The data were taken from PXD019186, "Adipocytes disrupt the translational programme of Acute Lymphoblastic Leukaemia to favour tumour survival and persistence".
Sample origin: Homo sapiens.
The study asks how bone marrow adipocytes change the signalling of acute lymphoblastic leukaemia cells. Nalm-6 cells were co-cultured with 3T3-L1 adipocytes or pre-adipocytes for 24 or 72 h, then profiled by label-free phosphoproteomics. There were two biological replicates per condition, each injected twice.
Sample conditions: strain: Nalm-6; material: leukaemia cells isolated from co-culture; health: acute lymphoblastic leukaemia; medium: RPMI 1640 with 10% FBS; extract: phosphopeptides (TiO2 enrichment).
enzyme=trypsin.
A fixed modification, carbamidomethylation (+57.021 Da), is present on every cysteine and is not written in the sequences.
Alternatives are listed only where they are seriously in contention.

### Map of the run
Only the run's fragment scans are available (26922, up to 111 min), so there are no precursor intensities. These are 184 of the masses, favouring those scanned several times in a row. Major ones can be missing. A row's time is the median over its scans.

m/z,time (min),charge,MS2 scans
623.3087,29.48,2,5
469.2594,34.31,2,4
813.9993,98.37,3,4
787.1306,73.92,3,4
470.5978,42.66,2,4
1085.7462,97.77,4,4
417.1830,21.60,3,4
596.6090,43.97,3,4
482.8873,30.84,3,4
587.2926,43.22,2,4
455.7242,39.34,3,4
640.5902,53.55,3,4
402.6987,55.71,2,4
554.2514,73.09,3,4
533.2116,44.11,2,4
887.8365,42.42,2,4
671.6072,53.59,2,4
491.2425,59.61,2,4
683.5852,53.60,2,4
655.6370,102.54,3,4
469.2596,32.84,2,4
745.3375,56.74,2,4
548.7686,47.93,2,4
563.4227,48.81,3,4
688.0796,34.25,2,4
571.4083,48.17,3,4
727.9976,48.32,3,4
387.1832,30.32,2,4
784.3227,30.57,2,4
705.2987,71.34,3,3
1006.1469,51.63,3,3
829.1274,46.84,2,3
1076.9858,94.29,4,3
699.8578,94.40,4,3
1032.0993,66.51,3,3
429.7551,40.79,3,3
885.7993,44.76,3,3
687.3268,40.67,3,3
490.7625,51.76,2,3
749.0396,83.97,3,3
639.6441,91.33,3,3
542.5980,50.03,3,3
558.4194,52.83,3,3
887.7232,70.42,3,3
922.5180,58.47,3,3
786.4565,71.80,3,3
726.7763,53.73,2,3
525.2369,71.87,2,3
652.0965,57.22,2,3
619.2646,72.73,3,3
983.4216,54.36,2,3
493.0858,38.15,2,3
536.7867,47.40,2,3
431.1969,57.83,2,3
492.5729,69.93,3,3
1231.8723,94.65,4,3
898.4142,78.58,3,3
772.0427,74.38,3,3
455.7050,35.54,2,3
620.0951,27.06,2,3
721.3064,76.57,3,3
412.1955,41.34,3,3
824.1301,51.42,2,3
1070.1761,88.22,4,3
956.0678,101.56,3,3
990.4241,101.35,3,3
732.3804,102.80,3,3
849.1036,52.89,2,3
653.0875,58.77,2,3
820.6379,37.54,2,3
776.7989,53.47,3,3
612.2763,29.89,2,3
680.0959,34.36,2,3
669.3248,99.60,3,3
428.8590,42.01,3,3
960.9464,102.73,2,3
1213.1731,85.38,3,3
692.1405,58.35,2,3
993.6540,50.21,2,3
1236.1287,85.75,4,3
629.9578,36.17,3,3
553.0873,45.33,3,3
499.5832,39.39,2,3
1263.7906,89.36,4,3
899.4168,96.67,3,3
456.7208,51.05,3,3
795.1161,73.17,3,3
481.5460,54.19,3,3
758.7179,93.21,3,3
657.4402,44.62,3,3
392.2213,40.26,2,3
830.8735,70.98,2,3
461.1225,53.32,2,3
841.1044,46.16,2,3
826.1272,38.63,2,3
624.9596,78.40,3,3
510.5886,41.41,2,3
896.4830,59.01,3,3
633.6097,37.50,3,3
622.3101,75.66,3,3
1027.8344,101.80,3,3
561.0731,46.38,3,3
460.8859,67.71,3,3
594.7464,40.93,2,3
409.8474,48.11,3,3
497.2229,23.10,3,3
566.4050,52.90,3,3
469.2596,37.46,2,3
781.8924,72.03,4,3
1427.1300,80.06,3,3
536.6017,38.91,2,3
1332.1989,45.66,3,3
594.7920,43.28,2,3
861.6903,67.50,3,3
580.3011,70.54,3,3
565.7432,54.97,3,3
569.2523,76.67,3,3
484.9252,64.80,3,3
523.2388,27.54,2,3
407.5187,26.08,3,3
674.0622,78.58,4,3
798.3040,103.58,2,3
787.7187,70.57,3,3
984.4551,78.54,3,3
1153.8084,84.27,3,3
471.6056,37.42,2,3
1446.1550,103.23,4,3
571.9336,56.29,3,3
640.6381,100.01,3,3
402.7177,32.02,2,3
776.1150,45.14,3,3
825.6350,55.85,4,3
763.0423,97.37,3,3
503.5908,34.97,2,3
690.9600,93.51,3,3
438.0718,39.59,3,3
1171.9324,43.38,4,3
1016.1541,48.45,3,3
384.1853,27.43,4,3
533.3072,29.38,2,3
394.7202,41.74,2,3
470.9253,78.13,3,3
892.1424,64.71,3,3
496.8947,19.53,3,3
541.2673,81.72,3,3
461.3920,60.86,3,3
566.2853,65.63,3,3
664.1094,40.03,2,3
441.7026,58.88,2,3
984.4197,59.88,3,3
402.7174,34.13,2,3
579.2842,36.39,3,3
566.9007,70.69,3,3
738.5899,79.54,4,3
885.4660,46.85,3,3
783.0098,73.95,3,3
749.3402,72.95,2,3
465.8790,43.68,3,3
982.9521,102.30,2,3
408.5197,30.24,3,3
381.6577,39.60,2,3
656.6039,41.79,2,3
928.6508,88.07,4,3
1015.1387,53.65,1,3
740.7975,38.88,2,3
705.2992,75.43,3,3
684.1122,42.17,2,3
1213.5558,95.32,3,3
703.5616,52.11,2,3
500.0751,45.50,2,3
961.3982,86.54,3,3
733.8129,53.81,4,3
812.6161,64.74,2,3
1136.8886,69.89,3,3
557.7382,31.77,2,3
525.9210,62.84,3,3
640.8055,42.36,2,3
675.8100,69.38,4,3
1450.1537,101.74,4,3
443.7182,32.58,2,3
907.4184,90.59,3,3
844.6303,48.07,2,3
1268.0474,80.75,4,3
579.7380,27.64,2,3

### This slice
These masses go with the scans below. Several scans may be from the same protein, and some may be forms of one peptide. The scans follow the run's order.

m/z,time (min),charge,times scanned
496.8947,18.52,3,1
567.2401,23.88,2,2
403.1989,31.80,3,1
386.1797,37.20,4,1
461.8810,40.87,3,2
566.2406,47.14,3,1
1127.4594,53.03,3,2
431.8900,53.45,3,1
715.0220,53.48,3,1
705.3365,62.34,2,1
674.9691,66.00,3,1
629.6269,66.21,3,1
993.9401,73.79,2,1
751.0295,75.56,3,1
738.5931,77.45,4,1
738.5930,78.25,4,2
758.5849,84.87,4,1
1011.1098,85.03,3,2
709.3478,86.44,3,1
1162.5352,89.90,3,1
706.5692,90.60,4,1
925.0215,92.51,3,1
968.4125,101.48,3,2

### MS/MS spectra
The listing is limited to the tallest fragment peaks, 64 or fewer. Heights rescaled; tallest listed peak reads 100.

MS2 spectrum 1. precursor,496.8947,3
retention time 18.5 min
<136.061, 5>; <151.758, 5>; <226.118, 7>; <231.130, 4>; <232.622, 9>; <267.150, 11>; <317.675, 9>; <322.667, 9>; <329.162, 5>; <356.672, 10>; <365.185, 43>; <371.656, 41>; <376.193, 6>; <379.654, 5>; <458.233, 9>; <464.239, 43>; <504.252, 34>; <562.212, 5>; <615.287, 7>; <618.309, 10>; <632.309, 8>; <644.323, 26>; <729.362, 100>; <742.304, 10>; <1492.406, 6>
Fragment assignments: y3+ +SNR 376.193; y4+ +Q 504.252; y5+ +Q 632.309; y6+ +P 729.362; y6++ 365.185; y8++ +PT 464.239; b4+ 562.212; y5-NH3+ 615.287; y6-NH3++ 356.672; b4-H3PO4++ 232.622; b6-H2O+ 742.304; b6-H2O++ 371.656; internal PQ 226.118
Putative peptide: TRHS[Phospho]PTPQQSNR
Conf.: 70%
Also possible: T[Phospho]RHSPTPQQSNR - 20%

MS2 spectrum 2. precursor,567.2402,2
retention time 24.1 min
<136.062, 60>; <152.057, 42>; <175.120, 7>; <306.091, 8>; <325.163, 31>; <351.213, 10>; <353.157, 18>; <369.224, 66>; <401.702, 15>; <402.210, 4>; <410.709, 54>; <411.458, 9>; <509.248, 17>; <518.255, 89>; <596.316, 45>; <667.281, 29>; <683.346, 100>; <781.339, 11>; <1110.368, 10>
Fragment assignments: y1+ +R 175.120; y3+ +PP 369.224; y7+ 781.339; b4+ 353.157; y3-H2O+ 351.213; y6-H3PO4+ 596.316; y7-H3PO4+ 683.346; y8-H3PO4++ 410.709; b8-H3PO4+ 667.281; a4+ 325.163; precursor-H3PO4++ 518.255
Putative peptide: SGAHSSAS[Phospho]PPR
Conf.: 80%
Also possible: SGAHSS[Phospho]ASPPR - 15%

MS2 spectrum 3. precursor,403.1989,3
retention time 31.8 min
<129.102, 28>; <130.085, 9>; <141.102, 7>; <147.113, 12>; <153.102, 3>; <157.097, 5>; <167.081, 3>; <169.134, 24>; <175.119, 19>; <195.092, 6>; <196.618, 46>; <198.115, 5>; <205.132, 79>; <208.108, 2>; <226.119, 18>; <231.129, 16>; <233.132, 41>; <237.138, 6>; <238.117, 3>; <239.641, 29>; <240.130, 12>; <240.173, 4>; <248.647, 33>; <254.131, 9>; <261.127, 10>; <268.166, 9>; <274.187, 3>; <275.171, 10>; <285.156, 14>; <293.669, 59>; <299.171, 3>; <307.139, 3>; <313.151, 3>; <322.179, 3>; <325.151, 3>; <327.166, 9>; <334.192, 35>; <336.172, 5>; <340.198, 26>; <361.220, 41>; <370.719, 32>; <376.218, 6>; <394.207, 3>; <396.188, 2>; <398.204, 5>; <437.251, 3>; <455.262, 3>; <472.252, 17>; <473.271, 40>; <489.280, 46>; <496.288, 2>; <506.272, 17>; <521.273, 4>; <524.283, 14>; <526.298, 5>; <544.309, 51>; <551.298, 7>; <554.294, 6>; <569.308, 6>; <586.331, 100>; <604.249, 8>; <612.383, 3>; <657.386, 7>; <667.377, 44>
Fragment assignments: y1+ +R 175.119; y2+ +V 274.187; y3+ +S 361.220; y4+ +Q 489.280; y5+ +P 586.331; y5++ 293.669; y4-NH3+ 472.252; y5-NH3+ 569.308; y5-NH3++ 285.156; b4-H3PO4+ 340.198; b5-H3PO4+ 437.251; b6-H3PO4+ 524.283; b6-H2O+ 604.249; internal SPQ 313.151
Putative peptide: KAAS[Phospho]PSPQSVR
Conf.: 85%
Also possible: KAASPS[Phospho]PQSVR - 10%

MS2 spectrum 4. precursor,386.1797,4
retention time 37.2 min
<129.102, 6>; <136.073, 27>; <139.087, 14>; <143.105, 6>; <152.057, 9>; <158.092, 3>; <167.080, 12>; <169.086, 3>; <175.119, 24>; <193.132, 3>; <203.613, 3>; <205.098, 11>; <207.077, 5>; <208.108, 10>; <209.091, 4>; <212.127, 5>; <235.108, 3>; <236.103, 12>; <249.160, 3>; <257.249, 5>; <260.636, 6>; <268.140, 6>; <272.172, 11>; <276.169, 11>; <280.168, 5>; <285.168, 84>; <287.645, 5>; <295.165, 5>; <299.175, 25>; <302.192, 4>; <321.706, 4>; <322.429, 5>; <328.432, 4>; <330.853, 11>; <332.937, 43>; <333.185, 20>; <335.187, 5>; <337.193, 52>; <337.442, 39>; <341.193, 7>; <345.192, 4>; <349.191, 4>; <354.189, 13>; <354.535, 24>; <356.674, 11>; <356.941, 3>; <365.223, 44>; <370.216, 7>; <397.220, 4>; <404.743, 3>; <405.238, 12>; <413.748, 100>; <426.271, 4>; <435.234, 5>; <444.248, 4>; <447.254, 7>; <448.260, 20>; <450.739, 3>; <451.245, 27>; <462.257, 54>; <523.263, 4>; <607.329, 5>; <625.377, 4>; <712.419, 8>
Fragment assignments: y1+ +R 175.119; y3++ +PI 193.132; y5++ +TR 321.706; y6++ +S 365.223; y7++ +P 413.748; y7+++ 276.169; b2+ +RQ 285.168; y1-NH3+ 158.092; y5-NH3+ 625.377; y7-H2O++ 404.743; y7-NH3++ 405.238; y8-H3PO4++ 448.260; b2-NH3+ 268.140; b3-H3PO4+ 354.189; b4-H3PO4+ 451.245
Putative peptide: RQS[Phospho]PS[Phospho]PSTRPIR
Conf.: 99%

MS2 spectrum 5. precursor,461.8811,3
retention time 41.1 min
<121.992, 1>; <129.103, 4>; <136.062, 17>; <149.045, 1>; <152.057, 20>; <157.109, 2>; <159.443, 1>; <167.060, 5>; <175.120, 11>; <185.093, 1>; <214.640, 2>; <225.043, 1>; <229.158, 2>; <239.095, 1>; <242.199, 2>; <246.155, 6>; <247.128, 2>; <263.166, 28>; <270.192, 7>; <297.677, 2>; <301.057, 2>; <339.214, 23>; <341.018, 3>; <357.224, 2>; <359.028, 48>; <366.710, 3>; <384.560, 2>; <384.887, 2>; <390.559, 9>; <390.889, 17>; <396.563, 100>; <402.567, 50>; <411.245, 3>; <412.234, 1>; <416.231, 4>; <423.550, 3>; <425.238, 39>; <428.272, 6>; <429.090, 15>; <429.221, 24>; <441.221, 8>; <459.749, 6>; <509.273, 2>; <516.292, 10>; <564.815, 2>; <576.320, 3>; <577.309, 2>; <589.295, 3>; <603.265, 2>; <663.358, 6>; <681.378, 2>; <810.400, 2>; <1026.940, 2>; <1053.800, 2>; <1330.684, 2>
Fragment assignments: y1+ +R 175.120; y3+ +PR 428.272; y3++ 214.640; y4++ +P 263.166; b2+ +RL 270.192; y1-H2O+ 157.109; y3-NH3+ 411.245; y8-H3PO4++ 425.238; b3-H3PO4+ 339.214; b5-H2O+ 603.265; a2+ 242.199; precursor-H3PO4+++ 429.221
Putative peptide: RLS[Phospho]PSAS[Phospho]PPRR
Conf.: 85%
Also possible: RLS[Phospho]PS[Phospho]ASPPRR - 10%

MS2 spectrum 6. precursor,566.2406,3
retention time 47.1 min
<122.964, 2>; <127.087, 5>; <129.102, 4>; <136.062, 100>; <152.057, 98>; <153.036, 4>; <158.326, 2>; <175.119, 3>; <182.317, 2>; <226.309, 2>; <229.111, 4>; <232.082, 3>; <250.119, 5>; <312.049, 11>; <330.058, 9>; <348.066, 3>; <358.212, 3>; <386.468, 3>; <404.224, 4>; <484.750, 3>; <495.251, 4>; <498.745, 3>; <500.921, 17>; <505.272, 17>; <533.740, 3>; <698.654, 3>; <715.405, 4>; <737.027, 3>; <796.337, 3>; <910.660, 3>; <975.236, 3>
Fragment assignments: y1+ +R 175.119; y4+ +ASA 404.224; y5+ +T 505.272; y7+ +PL 715.405; y7++ 358.212
Putative peptide: [Gln->pyro-Glu]-QS[Phospho]PSSKHS[Phospho]PLTASAR
Conf.: 50%
Also possible: [Gln->pyro-Glu]-QSPSS[Phospho]KHS[Phospho]PLTASAR - 10%; [Gln->pyro-Glu]-QS[Phospho]PSS[Phospho]KHSPLTASAR - 10%; [Gln->pyro-Glu]-QSPS[Phospho]SKHS[Phospho]PLTASAR - 10%

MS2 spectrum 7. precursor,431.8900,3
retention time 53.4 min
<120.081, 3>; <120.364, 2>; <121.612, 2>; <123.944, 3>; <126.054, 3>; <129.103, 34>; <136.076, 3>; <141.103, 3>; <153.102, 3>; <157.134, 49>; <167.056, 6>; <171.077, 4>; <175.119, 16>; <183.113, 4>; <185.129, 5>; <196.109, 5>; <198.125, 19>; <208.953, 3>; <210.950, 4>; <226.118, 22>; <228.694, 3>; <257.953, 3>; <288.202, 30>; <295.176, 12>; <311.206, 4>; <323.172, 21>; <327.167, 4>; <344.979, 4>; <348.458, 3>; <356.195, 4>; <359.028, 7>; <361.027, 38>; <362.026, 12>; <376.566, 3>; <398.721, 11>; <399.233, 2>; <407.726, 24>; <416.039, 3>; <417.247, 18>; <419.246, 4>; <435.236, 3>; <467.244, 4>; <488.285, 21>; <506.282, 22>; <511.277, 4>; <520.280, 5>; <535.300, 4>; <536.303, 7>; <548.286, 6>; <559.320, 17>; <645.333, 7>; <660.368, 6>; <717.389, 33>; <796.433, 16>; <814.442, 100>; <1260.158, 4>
Fragment assignments: y1+ +R 175.119; y2+ +L 288.202; y3+ +E 417.247; y4+ +A 488.285; y5+ +A 559.320; y6+ +T 660.368; y7+ +G 717.389; y8+ +P 814.442; y8++ 407.726; b2+ +AL 185.129; y8-H2O+ 796.433; y8-H2O++ 398.721; y10-H3PO4++ 506.282; a2+ 157.134; precursor-H3PO4+++ 399.233; internal PGTA 327.167
Putative peptide: ALS[Phospho]KPGTAAELR
Conf.: 99%

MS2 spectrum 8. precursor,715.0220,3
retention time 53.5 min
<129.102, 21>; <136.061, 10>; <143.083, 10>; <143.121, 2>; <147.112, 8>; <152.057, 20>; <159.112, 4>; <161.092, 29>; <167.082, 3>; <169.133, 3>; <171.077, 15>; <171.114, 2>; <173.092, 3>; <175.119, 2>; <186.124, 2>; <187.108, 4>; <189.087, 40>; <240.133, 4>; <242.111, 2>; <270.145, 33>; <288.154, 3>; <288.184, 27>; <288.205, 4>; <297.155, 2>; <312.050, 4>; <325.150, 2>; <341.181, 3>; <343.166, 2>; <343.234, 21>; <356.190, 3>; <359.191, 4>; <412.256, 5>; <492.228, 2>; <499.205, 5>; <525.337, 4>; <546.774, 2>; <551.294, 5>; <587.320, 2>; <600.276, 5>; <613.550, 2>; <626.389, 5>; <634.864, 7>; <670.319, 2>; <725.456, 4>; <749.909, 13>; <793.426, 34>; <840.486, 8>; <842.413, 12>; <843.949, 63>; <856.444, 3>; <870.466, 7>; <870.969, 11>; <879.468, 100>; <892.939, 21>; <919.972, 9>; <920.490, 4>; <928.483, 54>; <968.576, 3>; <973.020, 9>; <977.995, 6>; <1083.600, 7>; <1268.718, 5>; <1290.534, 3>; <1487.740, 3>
Fragment assignments: y1+ +K 147.112; y3+ +PV 343.234; y15++ 842.413; y16++ +T 892.939; y18++ +VA 977.995; b2+ +TS 189.087; b3+ +V 288.154; b4+ +A 359.191; y1-H2O+ 129.102; y4-H3PO4+ 412.256; y4-H2O+ 492.228; y5-H3PO4+ 525.337; y6-H3PO4+ 626.389; y7-H3PO4+ 725.456; y8-H3PO4+ 840.486; y9-H3PO4+ 968.576; y10-H3PO4+ 1083.600; y12-H3PO4+ 1268.718; y12-H3PO4++ 634.864; y14-H3PO4++ 749.909; y15-H3PO4++ 793.426; y16-H3PO4++ 843.949; y17-H3PO4++ 879.468; b2-H2O+ 171.077; b3-H2O+ 270.145; b4-H2O+ 341.181; a2+ 161.092; internal SV-CO 159.112; internal VA 171.114; internal AT 173.092; internal GK 186.124; internal SV 187.108
Putative peptide: TSVATSTEGKDKDVTLS[Phospho]PVK
Conf.: 98%

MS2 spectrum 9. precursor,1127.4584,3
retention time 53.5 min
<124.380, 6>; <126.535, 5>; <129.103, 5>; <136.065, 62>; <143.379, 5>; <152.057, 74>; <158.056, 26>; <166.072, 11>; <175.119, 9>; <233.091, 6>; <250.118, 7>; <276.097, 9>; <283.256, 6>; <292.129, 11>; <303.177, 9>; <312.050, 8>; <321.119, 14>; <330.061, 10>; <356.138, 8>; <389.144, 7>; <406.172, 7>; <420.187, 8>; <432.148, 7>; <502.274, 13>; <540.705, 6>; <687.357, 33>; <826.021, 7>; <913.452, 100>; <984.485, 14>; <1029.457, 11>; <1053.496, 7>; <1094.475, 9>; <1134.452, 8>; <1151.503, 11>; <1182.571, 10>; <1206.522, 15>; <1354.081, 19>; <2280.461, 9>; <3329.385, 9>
Fragment assignments: nothing assigned
Putative peptide: unidentified

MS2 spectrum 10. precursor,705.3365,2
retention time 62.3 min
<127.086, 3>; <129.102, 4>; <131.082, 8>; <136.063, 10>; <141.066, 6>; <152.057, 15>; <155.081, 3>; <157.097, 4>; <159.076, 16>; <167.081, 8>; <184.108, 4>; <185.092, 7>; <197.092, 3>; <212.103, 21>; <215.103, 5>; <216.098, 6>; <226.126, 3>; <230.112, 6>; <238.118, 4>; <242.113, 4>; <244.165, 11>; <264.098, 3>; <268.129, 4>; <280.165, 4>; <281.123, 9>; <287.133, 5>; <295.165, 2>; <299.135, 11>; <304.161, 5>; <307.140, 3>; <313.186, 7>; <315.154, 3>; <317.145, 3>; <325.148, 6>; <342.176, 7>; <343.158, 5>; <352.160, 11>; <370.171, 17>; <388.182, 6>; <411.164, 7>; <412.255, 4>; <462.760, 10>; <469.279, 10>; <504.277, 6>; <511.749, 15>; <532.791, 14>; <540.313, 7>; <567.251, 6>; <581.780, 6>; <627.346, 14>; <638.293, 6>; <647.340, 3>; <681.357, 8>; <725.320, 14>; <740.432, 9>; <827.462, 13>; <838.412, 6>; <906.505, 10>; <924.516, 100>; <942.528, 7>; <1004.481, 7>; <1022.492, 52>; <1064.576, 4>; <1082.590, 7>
Fragment assignments: y2+ +PK 244.165; y3+ +S[Phospho] 411.164; y5+ +GV 567.251; y6+ +A 638.293; y7+ +S 725.320; y8+ +L 838.412; y10+ +PS 1022.492; y10++ 511.749; b2+ +AS 159.076; b3+ +A 230.112; b4+ +G 287.133; b5+ +T 388.182; y1-H2O+ 129.102; y3-H3PO4+ 313.186; y4-H3PO4+ 412.255; y5-H3PO4+ 469.279; y6-H3PO4+ 540.313; y7-H3PO4+ 627.346; y8-H3PO4+ 740.432; y9-H3PO4+ 827.462; y10-H3PO4+ 924.516; y10-H2O+ 1004.481; y10-H3PO4++ 462.760; y12-H3PO4+ 1082.590; y12-H2O++ 581.780; b2-H2O+ 141.066; b3-H2O+ 212.103; b5-H2O+ 370.171; a2+ 131.082; internal GV 157.097; internal PS-H2O 167.081; internal PS 185.092; internal SAG 216.098; internal SAGT 317.145; internal GTPS 343.158
Putative peptide: ASAGTPSLSAGVS[Phospho]PK
Conf.: 99%

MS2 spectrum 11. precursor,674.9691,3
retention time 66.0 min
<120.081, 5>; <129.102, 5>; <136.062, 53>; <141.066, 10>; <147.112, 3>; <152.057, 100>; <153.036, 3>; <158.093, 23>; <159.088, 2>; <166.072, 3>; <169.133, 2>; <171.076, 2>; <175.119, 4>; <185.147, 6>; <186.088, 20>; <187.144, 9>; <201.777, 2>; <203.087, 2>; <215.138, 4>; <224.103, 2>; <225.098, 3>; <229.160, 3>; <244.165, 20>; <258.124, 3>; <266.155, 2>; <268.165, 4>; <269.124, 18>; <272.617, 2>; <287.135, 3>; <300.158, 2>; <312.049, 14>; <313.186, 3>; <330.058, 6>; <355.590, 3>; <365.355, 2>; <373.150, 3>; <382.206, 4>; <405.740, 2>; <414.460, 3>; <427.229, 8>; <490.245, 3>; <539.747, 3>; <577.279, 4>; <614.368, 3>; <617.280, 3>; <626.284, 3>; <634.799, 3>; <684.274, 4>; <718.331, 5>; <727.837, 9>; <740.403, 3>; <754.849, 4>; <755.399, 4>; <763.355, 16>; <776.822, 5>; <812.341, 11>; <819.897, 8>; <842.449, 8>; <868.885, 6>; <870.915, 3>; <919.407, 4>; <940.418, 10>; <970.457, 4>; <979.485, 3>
Fragment assignments: y1+ +K 147.112; y2+ +P 244.165; y8+ 940.418; y13++ 776.822; y14++ +A 812.341; y15++ +L 868.885; y16++ +T 919.407; b2+ +NA 186.088; b3+ +T 287.135; y1-H2O+ 129.102; y3-H3PO4+ 313.186; y4-H3PO4+ 427.229; y7-H3PO4+ 755.399; y9-H3PO4+ 979.485; y9-H3PO4++ 490.245; y11-H3PO4++ 577.279; y12-H3PO4++ 634.799; y13-H3PO4++ 727.837; y14-H3PO4++ 763.355; y15-H3PO4++ 819.897; b3-H2O+ 269.124; b4-H2O+ 382.206; a2+ 158.093; internal AWD 373.150
Putative peptide: NATLAWDSSHSSIQNS[Phospho]PK
Conf.: 98%

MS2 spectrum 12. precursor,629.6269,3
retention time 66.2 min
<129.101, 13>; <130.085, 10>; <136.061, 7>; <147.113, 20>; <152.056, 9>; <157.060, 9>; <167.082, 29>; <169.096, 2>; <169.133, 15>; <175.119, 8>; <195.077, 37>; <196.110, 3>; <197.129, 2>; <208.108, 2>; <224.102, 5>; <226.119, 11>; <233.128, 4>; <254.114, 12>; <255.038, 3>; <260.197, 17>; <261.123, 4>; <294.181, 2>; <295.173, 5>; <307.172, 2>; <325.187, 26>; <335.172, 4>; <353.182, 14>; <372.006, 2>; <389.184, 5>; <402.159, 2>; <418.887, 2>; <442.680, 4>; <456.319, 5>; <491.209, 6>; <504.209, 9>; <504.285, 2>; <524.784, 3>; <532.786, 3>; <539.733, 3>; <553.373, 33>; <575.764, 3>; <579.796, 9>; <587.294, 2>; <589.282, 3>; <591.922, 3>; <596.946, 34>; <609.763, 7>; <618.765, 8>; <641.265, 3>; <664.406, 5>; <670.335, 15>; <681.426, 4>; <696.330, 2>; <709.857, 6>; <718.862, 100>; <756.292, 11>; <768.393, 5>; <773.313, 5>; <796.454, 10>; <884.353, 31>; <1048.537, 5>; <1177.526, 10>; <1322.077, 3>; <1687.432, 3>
Fragment assignments: y1+ +K 147.113; y2+ +L 260.197; y4+ +PV 456.319; y5+ +P 553.373; y6+ +Q 681.426; y7+ +D 796.454; y9+ +DH 1048.537; y11++ +YQ 670.335; y12++ +P 718.862; y13++ +V 768.393; b2+ +SS[Phospho] 255.038; y1-H2O+ 129.101; y1-NH3+ 130.085; y6-NH3+ 664.406; y10-H2O++ 579.796; y12-H2O++ 709.857; b2-H3PO4+ 157.060; b3-H3PO4+ 254.114; b4-H3PO4+ 353.182; b11-H3PO4++ 618.765; b13-NH3++ 756.292; internal PV-CO 169.133; internal PV 197.129; internal QP 226.119; internal PY-CO 233.128; internal PY 261.123; internal PVP 294.181; internal PYQ 389.184; internal PYQD 504.209; internal PYQDH 641.265
Putative peptide: SS[Phospho]PVPYQDHDQPPVLK
Conf.: 85%
Also possible: S[Phospho]SPVPYQDHDQPPVLK - 15%

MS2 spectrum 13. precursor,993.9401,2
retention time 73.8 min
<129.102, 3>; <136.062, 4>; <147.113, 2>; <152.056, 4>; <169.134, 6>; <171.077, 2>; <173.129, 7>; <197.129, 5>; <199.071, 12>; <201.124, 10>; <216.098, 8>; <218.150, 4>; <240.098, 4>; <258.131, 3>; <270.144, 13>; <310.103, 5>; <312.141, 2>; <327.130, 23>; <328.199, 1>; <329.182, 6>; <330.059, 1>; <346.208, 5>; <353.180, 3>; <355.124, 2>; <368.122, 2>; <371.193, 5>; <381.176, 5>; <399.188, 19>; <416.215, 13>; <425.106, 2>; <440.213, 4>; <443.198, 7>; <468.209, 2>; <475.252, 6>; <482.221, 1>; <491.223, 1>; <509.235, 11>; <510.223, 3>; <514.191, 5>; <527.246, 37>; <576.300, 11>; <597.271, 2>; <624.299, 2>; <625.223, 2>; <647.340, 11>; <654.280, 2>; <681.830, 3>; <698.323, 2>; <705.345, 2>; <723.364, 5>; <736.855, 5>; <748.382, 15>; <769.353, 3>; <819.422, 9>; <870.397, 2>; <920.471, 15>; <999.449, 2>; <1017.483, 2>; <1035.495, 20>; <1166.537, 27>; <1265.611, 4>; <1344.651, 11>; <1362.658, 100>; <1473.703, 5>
Fragment assignments: y1+ +K 147.113; y2+ +A 218.150; y3+ +Q 346.208; y4+ +E 475.252; y5+ +T 576.300; y6+ +A 647.340; y7+ +T 748.382; y8+ +A 819.422; y9+ +T 920.471; y10+ +D 1035.495; y11+ +M 1166.537; y12+ +V 1265.611; y13+ +P 1362.658; y13++ 681.830; b2+ +SL 201.124; b3+ +S[Phospho] 368.122; b5+ +EQ 625.223; y1-H2O+ 129.102; y3-H2O+ 328.199; y3-NH3+ 329.182; y10-H2O+ 1017.483; y13-H2O+ 1344.651; y14-NH3+ 1473.703; y14-H2O++ 736.855; b3-H3PO4+ 270.144; b4-H3PO4+ 399.188; b5-H3PO4+ 527.246; b6-H3PO4+ 624.299; b7-H3PO4+ 723.364; a2+ 173.129; internal PV-CO 169.134; internal PV 197.129; internal S[Phospho]EQ 425.106; internal PVMD 443.198
Putative peptide: SLS[Phospho]EQPVMDTATATEQAK
Conf.: 95%

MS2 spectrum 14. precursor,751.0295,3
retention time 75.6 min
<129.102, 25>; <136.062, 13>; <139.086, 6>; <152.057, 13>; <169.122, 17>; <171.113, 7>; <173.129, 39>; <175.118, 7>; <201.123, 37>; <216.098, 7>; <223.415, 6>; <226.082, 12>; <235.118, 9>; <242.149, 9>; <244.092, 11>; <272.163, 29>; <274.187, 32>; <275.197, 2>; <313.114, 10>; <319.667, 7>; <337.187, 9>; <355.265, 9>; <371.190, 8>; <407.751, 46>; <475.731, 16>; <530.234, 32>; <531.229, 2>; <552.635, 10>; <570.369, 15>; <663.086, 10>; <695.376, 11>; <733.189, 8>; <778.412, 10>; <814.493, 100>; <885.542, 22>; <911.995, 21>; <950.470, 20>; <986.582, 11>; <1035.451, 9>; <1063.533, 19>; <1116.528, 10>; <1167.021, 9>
Fragment assignments: y1+ +R 175.118; y5+ 570.369; y7+ +PF 814.493; y7++ 407.751; y8+ +A 885.542; y9+ +T 986.582; y13++ 695.376; b2+ +EN 244.092; y15-H3PO4++ 778.412; y18-H3PO4++ 911.995; b2-H2O+ 226.082; b3-H2O+ 313.114; a2+ 216.098; internal AV 171.113
Putative peptide: ENSPAVS[Phospho]PTTNSTAPFGLKPR
Conf.: 85%

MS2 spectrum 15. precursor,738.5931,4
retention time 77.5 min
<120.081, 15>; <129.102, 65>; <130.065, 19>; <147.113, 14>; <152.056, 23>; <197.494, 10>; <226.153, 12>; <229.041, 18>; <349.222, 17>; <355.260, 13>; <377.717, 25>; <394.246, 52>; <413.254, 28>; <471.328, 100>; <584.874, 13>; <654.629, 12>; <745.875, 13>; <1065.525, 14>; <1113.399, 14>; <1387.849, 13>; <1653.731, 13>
Fragment assignments: y1+ +K 147.113; y4+ +PVK 471.328; y13++ 745.875; b2+ +KP 226.153; b4+ +PA 394.246; y1-H2O+ 129.102; b8-H3PO4++ 377.717
Putative peptide: KPPAPPS[Phospho]PVQSQS[Phospho]PSTNWS[Phospho]PAVPVKK
Conf.: 30%
Also possible: KPPAPPS[Phospho]PVQS[Phospho]QSPSTNWS[Phospho]PAVPVKK - 10%

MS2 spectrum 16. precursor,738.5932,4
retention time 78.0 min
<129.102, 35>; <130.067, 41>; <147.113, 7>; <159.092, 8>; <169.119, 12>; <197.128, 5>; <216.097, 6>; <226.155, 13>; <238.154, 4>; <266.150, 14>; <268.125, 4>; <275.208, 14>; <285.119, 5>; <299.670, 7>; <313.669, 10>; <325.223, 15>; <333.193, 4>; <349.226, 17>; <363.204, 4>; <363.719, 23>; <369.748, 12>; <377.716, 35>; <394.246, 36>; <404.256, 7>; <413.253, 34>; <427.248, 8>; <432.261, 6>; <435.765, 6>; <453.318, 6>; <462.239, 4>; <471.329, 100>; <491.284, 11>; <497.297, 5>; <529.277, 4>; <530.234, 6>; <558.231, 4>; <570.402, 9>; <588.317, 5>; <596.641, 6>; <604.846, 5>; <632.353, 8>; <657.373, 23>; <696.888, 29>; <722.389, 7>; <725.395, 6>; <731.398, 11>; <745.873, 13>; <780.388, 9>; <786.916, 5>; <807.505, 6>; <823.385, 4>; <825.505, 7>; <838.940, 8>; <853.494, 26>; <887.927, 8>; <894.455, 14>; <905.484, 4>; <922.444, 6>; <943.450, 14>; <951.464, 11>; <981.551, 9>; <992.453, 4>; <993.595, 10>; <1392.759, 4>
Fragment assignments: y1+ +K 147.113; y2+ +K 275.208; y4+ +PV 471.329; y5+ +V 570.402; y7++ +PA 369.748; y8+ +S[Phospho] 905.484; y13++ 745.873; b2+ +KP 226.155; b4+ +PA 394.246; b9+ 951.464; y1-H2O+ 129.102; y4-H2O+ 453.318; y8-H3PO4+ 807.505; y8-H3PO4++ 404.256; y9-H3PO4+ 993.595; y9-H3PO4++ 497.297; y11-H3PO4++ 604.846; y13-H3PO4+ 1392.759; y13-H3PO4++ 696.888; y14-H3PO4++ 780.388; y16-H3PO4++ 887.927; b7-H3PO4+ 657.373; b8-H3PO4++ 377.716; b9-H3PO4+ 853.494; b9-H3PO4++ 427.248; b10-H3PO4+ 981.551; b10-H3PO4++ 491.284; internal PV 197.128; internal QS 216.097; internal PPA 266.150; internal PVK 325.223; internal PPAP 363.204; internal PPS[Phospho]PV 558.231; imm. W 159.092
Putative peptide: KPPAPPS[Phospho]PVQSQS[Phospho]PSTNWS[Phospho]PAVPVKK
Conf.: 95%

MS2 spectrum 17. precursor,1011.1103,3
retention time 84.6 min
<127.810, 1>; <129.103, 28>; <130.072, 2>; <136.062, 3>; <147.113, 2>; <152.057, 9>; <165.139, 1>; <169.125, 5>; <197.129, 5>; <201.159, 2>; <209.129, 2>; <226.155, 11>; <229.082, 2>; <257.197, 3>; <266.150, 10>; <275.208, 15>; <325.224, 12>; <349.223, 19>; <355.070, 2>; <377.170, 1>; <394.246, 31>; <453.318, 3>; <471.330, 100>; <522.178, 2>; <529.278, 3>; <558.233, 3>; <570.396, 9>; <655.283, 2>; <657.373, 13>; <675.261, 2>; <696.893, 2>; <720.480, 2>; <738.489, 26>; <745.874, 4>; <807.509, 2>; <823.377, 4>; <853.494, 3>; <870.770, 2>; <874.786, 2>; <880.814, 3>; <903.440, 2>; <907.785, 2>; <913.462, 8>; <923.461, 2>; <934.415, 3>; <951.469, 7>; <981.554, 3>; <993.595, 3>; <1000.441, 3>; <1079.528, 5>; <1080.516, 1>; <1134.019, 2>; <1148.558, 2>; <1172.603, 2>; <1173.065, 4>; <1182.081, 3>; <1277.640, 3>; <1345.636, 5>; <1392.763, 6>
Compared with scan 16, the neutral mass is about 79.97 Da heavier. Shared peaks include that scan's b2+, b4+, b9+, y1+, y2+, y4+, y5+ and y13++.
Fragment assignments: y1+ +K 147.113; y2+ +K 275.208; y4+ +PV 471.330; y5+ +V 570.396; y7+ +PA 738.489; y13++ 745.874; b2+ +KP 226.155; b4+ +PA 394.246; b9+ 951.469; b10+ +Q 1079.528; y1-H2O+ 129.103; y2-H2O+ 257.197; y4-H2O+ 453.318; y8-H3PO4+ 807.509; y9-H3PO4+ 993.595; y13-H3PO4+ 1392.763; b2-NH3+ 209.129; b7-H3PO4+ 657.373; b9-H3PO4+ 853.494; b10-H3PO4+ 981.554; b11-H3PO4+ 1148.558; internal PV 197.129; internal PPA 266.150; internal PVK 325.224; internal WS[Phospho]PA 522.178; internal PPS[Phospho]PV 558.233
Putative peptide: KPPAPPS[Phospho]PVQS[Phospho]QS[Phospho]PSTNWS[Phospho]PAVPVKK
Conf.: 95%

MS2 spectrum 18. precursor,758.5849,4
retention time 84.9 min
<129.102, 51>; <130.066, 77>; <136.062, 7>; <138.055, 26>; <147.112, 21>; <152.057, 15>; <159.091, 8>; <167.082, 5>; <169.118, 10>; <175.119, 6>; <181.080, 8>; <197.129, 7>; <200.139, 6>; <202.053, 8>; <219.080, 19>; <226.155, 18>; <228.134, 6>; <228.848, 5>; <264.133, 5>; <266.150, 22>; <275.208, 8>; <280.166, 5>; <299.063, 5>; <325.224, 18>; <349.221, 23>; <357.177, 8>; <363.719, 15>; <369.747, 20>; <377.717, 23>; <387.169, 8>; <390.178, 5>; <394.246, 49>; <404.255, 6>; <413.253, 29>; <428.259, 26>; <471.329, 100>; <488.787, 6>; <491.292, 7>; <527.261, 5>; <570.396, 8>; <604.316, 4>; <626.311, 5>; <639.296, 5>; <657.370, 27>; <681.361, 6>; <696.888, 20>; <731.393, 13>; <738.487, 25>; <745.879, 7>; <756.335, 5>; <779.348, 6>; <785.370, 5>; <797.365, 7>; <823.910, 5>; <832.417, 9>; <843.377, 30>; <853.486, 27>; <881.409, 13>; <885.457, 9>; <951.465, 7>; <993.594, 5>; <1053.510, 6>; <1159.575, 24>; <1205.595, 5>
Same neutral mass as scan 17, in a different charge state and at about the same time. The peaks in common include scan 17's b4+, b9+, y1+, y2+, y4+, y5+, y7+ and y13++.
Fragment assignments: y1+ +K 147.112; y2+ +K 275.208; y4+ +PV 471.329; y5+ +V 570.396; y7+ +PA 738.487; y7++ 369.747; y10+ +NWS[Phospho] 1205.595; y13++ +PST 745.879; b2+ +KP 226.155; b4+ +PA 394.246; b5+ +P 491.292; b9+ 951.465; y1-H2O+ 129.102; y8-H3PO4++ 404.255; y9-H3PO4+ 993.594; y13-H3PO4++ 696.888; b7-H3PO4+ 657.370; b8-H3PO4++ 377.717; b9-H3PO4+ 853.486; internal PV 197.129; internal VQ-CO 200.139; internal VQ 228.134; internal PPA 266.150; internal PVK 325.224; imm. W 159.091
Putative peptide: KPPAPPS[Phospho]PVQS[Phospho]QS[Phospho]PSTNWS[Phospho]PAVPVKK
Conf.: 90%

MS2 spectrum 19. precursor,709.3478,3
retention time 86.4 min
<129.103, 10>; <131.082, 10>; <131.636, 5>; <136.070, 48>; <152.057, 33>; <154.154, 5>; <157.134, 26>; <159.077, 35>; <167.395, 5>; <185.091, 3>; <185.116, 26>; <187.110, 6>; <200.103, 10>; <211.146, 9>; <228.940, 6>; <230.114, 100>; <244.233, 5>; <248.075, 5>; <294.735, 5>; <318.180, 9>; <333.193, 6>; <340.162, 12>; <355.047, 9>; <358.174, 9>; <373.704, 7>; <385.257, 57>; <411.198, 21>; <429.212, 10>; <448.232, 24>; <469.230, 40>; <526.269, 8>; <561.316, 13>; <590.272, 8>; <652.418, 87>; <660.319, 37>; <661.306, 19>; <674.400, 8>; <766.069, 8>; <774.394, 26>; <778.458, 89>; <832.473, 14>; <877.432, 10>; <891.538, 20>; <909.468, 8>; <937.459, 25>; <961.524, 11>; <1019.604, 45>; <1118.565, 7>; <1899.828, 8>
Fragment assignments: nothing assigned
Putative peptide: none found

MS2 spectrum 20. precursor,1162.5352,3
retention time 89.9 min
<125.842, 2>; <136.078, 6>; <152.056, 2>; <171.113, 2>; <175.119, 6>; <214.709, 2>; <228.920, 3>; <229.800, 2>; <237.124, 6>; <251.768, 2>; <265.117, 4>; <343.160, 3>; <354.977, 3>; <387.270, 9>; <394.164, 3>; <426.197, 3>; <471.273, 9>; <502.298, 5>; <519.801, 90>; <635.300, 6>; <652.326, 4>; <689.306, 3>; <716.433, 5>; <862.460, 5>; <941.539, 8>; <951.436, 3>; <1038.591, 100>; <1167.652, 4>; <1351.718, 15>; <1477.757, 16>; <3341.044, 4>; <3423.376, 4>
Fragment assignments: y1+ +R 175.119; y3+ +LV 387.270; y4+ +D 502.298; y6+ +TL 716.433; y8+ +PQ 941.539; y8++ 471.273; y9+ +P 1038.591; y9++ 519.801; y12+ +PSE 1351.718; b2+ +TY 265.117; b3+ +E 394.164; b5+ +QI 635.300; b7+ +KV 862.460; y14-H3PO4+ 1477.757; a2+ 237.124; internal LG 171.113; internal PPQTLD 652.326; imm. Y 136.078
Putative peptide: TYEQIKVDENENCSSLGS[Phospho]PSEPPQTLDLVR
Conf.: 85%

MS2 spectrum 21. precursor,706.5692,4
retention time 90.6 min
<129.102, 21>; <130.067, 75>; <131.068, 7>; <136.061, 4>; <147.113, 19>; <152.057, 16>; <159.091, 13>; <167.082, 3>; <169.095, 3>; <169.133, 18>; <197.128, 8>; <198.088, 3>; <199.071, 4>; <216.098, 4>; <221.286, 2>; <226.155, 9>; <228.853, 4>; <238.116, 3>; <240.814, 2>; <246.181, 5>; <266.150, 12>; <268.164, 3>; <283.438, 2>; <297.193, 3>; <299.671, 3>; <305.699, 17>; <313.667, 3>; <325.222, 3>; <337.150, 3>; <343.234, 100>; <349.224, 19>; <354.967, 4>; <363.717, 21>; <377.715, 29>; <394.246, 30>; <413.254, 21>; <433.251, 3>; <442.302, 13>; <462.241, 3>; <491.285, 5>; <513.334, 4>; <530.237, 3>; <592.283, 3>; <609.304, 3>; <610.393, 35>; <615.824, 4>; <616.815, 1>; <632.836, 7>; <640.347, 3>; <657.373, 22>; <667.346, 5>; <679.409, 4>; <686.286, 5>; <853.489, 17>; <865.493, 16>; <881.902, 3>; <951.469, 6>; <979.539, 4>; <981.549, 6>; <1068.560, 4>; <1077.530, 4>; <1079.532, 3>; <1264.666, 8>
Against scan 16, this peptide measures about 128.10 Da lighter. The peaks in common include that scan's b2+, b4+, b9+ and y1+. Moved by the same mass, divided by the ion's charge: scan 16's y4+ to 343.234 (y3+ here), y5+ to 442.302 (y4+ here), y7++ to 305.699 (y6++ here).
Fragment assignments: y1+ +K 147.113; y2+ +V 246.181; y3+ +P 343.234; y4+ +V 442.302; y5+ +A 513.334; y6+ +P 610.393; y6++ 305.699; b2+ +KP 226.155; b4+ +PA 394.246; b9+ 951.469; b10+ +Q 1079.532; y1-H2O+ 129.102; y3-H2O+ 325.222; y7-H3PO4+ 679.409; y8-H3PO4+ 865.493; y8-H3PO4++ 433.251; y9-H3PO4+ 979.539; y12-H3PO4+ 1264.666; y12-H3PO4++ 632.836; b7-H3PO4+ 657.373; b8-H3PO4++ 377.715; b9-H3PO4+ 853.489; b10-H3PO4+ 981.549; internal PV-CO 169.133; internal PV 197.128; internal QS-H2O 198.088; internal QS 216.098; internal PPA 266.150; internal PAV 268.164; internal PPS[Phospho]PVQ 686.286; imm. W 159.091
Putative peptide: KPPAPPS[Phospho]PVQSQS[Phospho]PSTNWS[Phospho]PAVPVK
Conf.: 85%
Also possible: KPPAPPS[Phospho]PVQS[Phospho]QSPSTNWS[Phospho]PAVPVK - 15%

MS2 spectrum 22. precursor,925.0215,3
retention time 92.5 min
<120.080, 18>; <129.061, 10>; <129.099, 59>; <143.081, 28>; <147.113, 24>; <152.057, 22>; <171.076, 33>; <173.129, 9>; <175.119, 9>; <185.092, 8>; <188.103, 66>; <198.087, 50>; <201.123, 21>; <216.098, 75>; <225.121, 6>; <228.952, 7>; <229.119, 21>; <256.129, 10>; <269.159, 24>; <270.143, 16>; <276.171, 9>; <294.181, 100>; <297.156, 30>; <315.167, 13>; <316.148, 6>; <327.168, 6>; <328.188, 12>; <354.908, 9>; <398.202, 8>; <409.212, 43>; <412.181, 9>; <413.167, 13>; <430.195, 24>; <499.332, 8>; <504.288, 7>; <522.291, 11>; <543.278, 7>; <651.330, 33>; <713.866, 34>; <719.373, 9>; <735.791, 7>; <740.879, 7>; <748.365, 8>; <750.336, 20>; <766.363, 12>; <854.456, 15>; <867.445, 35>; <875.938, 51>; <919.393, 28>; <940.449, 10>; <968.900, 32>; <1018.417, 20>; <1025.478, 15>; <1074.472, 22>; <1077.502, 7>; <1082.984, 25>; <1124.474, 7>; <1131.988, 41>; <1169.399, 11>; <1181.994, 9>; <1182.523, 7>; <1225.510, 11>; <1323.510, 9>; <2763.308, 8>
Fragment assignments: y1+ +K 147.113; y2+ +F 294.181; y3+ +D 409.212; y4+ +I 522.291; y5+ +E 651.330; y6+ +D 766.363; b2+ +NT 216.098; b3+ +V 315.167; b4+ +D 430.195; b5+ +L 543.278; y2-H2O+ 276.171; b2-H2O+ 198.087; b3-H2O+ 297.156; b4-H2O+ 412.181; b4-NH3+ 413.167; a2+ 188.103; internal TV-CO 173.129; internal TV 201.123; internal DL 229.119; internal TVD 316.148; internal VDL 328.188; imm. F 120.080
Putative peptide: NTVDLVTTCHIHS[Phospho]S[Phospho]S[Phospho]DDEIDFK
Conf.: 35%
Also possible: NTVDLVT[Phospho]T[Phospho]CHIHS[Phospho]SSDDEIDFK - 15%; NTVDLVTT[Phospho]CHIHS[Phospho]S[Phospho]SDDEIDFK - 10%; NTVDLVT[Phospho]T[Phospho]CHIHSS[Phospho]SDDEIDFK - 5%

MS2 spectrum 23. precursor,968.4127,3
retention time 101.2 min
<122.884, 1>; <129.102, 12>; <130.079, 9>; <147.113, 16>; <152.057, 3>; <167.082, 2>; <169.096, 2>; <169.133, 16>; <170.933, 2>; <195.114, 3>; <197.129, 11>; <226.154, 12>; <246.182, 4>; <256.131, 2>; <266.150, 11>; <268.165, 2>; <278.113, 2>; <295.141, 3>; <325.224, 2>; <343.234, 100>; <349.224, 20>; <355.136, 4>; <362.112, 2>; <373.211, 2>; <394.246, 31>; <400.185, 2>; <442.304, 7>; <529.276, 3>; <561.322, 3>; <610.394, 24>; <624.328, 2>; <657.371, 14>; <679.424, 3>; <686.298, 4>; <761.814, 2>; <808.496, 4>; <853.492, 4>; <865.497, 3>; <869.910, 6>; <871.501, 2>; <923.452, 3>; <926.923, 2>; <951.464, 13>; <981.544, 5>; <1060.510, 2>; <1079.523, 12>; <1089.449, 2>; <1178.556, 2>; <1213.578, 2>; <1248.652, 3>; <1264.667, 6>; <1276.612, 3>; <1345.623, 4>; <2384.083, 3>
Against scan 21, the neutral mass is about 79.97 Da heavier. The peaks in common include scan 21's b4+, b9+, b10+, y1+, y2+, y3+, y4+ and y6+.
Fragment assignments: y1+ +K 147.113; y2+ +V 246.182; y3+ +P 343.234; y4+ +V 442.304; y6+ +PA 610.394; y10+ 1178.556; b2+ +KP 226.154; b4+ +PA 394.246; b9+ 951.464; b10+ +Q 1079.523; y1-H2O+ 129.102; y3-H2O+ 325.224; y7-H3PO4+ 679.424; y8-H3PO4+ 865.497; y12-H3PO4+ 1264.667; y12-NH3+ 1345.623; b7-H3PO4+ 657.371; b9-H3PO4+ 853.492; b10-H3PO4+ 981.544; b12-H3PO4+ 1276.612; internal PA 169.096; internal PV-CO 169.133; internal PP 195.114; internal PV 197.129; internal PPA 266.150; internal PAV 268.165; internal PPS[Phospho] 362.112; internal PSTN 400.185
Putative peptide: KPPAPPS[Phospho]PVQS[Phospho]QS[Phospho]PSTNWS[Phospho]PAVPVK
Conf.: 95%

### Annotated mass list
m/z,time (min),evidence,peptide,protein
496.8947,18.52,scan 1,TRHS[Phospho]PTPQQSNR (site uncertain),SRRM1
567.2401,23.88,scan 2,SGAHSSAS[Phospho]PPR (site uncertain),NELFE
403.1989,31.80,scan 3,KAAS[Phospho]PSPQSVR (site uncertain),SRRM1
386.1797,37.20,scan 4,RQS[Phospho]PS[Phospho]PSTRPIR,SRRM1
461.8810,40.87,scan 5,RLS[Phospho]PSAS[Phospho]PPRR (site uncertain),SRRM1
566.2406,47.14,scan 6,[Gln->pyro-Glu]-QS[Phospho]PSSKHS[Phospho]PLTASAR (uncertain),"DOT1L, if the peptide is right"
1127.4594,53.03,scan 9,unlabelled,-
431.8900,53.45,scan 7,ALS[Phospho]KPGTAAELR,DOCK9
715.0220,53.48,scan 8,TSVATSTEGKDKDVTLS[Phospho]PVK,BOD1L1
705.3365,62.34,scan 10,ASAGTPSLSAGVS[Phospho]PK,DOT1L
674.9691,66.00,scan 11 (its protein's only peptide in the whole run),NATLAWDSSHSSIQNS[Phospho]PK,ABCC5 (rests on one peptide)
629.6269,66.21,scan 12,SS[Phospho]PVPYQDHDQPPVLK (site uncertain),DOT1L
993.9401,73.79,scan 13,SLS[Phospho]EQPVMDTATATEQAK,NELFE
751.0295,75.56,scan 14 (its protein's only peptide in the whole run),ENSPAVS[Phospho]PTTNSTAPFGLKPR,LRCH1 (rests on one peptide)
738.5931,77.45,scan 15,KPPAPPS[Phospho]PVQSQS[Phospho]PSTNWS[Phospho]PAVPVKK (only a guess),"SRRM1, if the peptide is right"
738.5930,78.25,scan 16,KPPAPPS[Phospho]PVQSQS[Phospho]PSTNWS[Phospho]PAVPVKK,SRRM1
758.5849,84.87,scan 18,KPPAPPS[Phospho]PVQS[Phospho]QS[Phospho]PSTNWS[Phospho]PAVPVKK,SRRM1
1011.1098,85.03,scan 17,KPPAPPS[Phospho]PVQS[Phospho]QS[Phospho]PSTNWS[Phospho]PAVPVKK,SRRM1
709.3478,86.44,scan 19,unlabelled,-
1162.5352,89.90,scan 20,TYEQIKVDENENCSSLGS[Phospho]PSEPPQTLDLVR,RPRD1A
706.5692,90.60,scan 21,KPPAPPS[Phospho]PVQSQS[Phospho]PSTNWS[Phospho]PAVPVK (site uncertain),SRRM1
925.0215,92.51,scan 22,NTVDLVTTCHIHS[Phospho]S[Phospho]S[Phospho]DDEIDFK (only a guess),"PPP6R3, if the peptide is right"
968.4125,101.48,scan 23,KPPAPPS[Phospho]PVQS[Phospho]QS[Phospho]PSTNWS[Phospho]PAVPVK,SRRM1

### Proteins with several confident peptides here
- Scans 1, 3, 4, 5, 16, 17, 18, 21 and 23: 6 peptides of Serine/arginine repetitive matrix protein 1 (SRRM1, Q8IYB3). These scans cover residues 387-397, 411-422, 711-722, 735-745 and 763-788 of its 904 residues. Scan 15 may belong here too.
- Scans 2 and 13: 2 peptides of Negative elongation factor E (NELFE, P18615). These scans cover residues 49-66 and 174-184 of its 380 residues.
- Scans 10 and 12: 2 peptides of Histone-lysine N-methyltransferase, H3 lysine-79 specific (DOT1L, Q8TEK3). These scans cover residues 1092-1106 and 1152-1167 of its 1537 residues. Scan 6 may belong here too.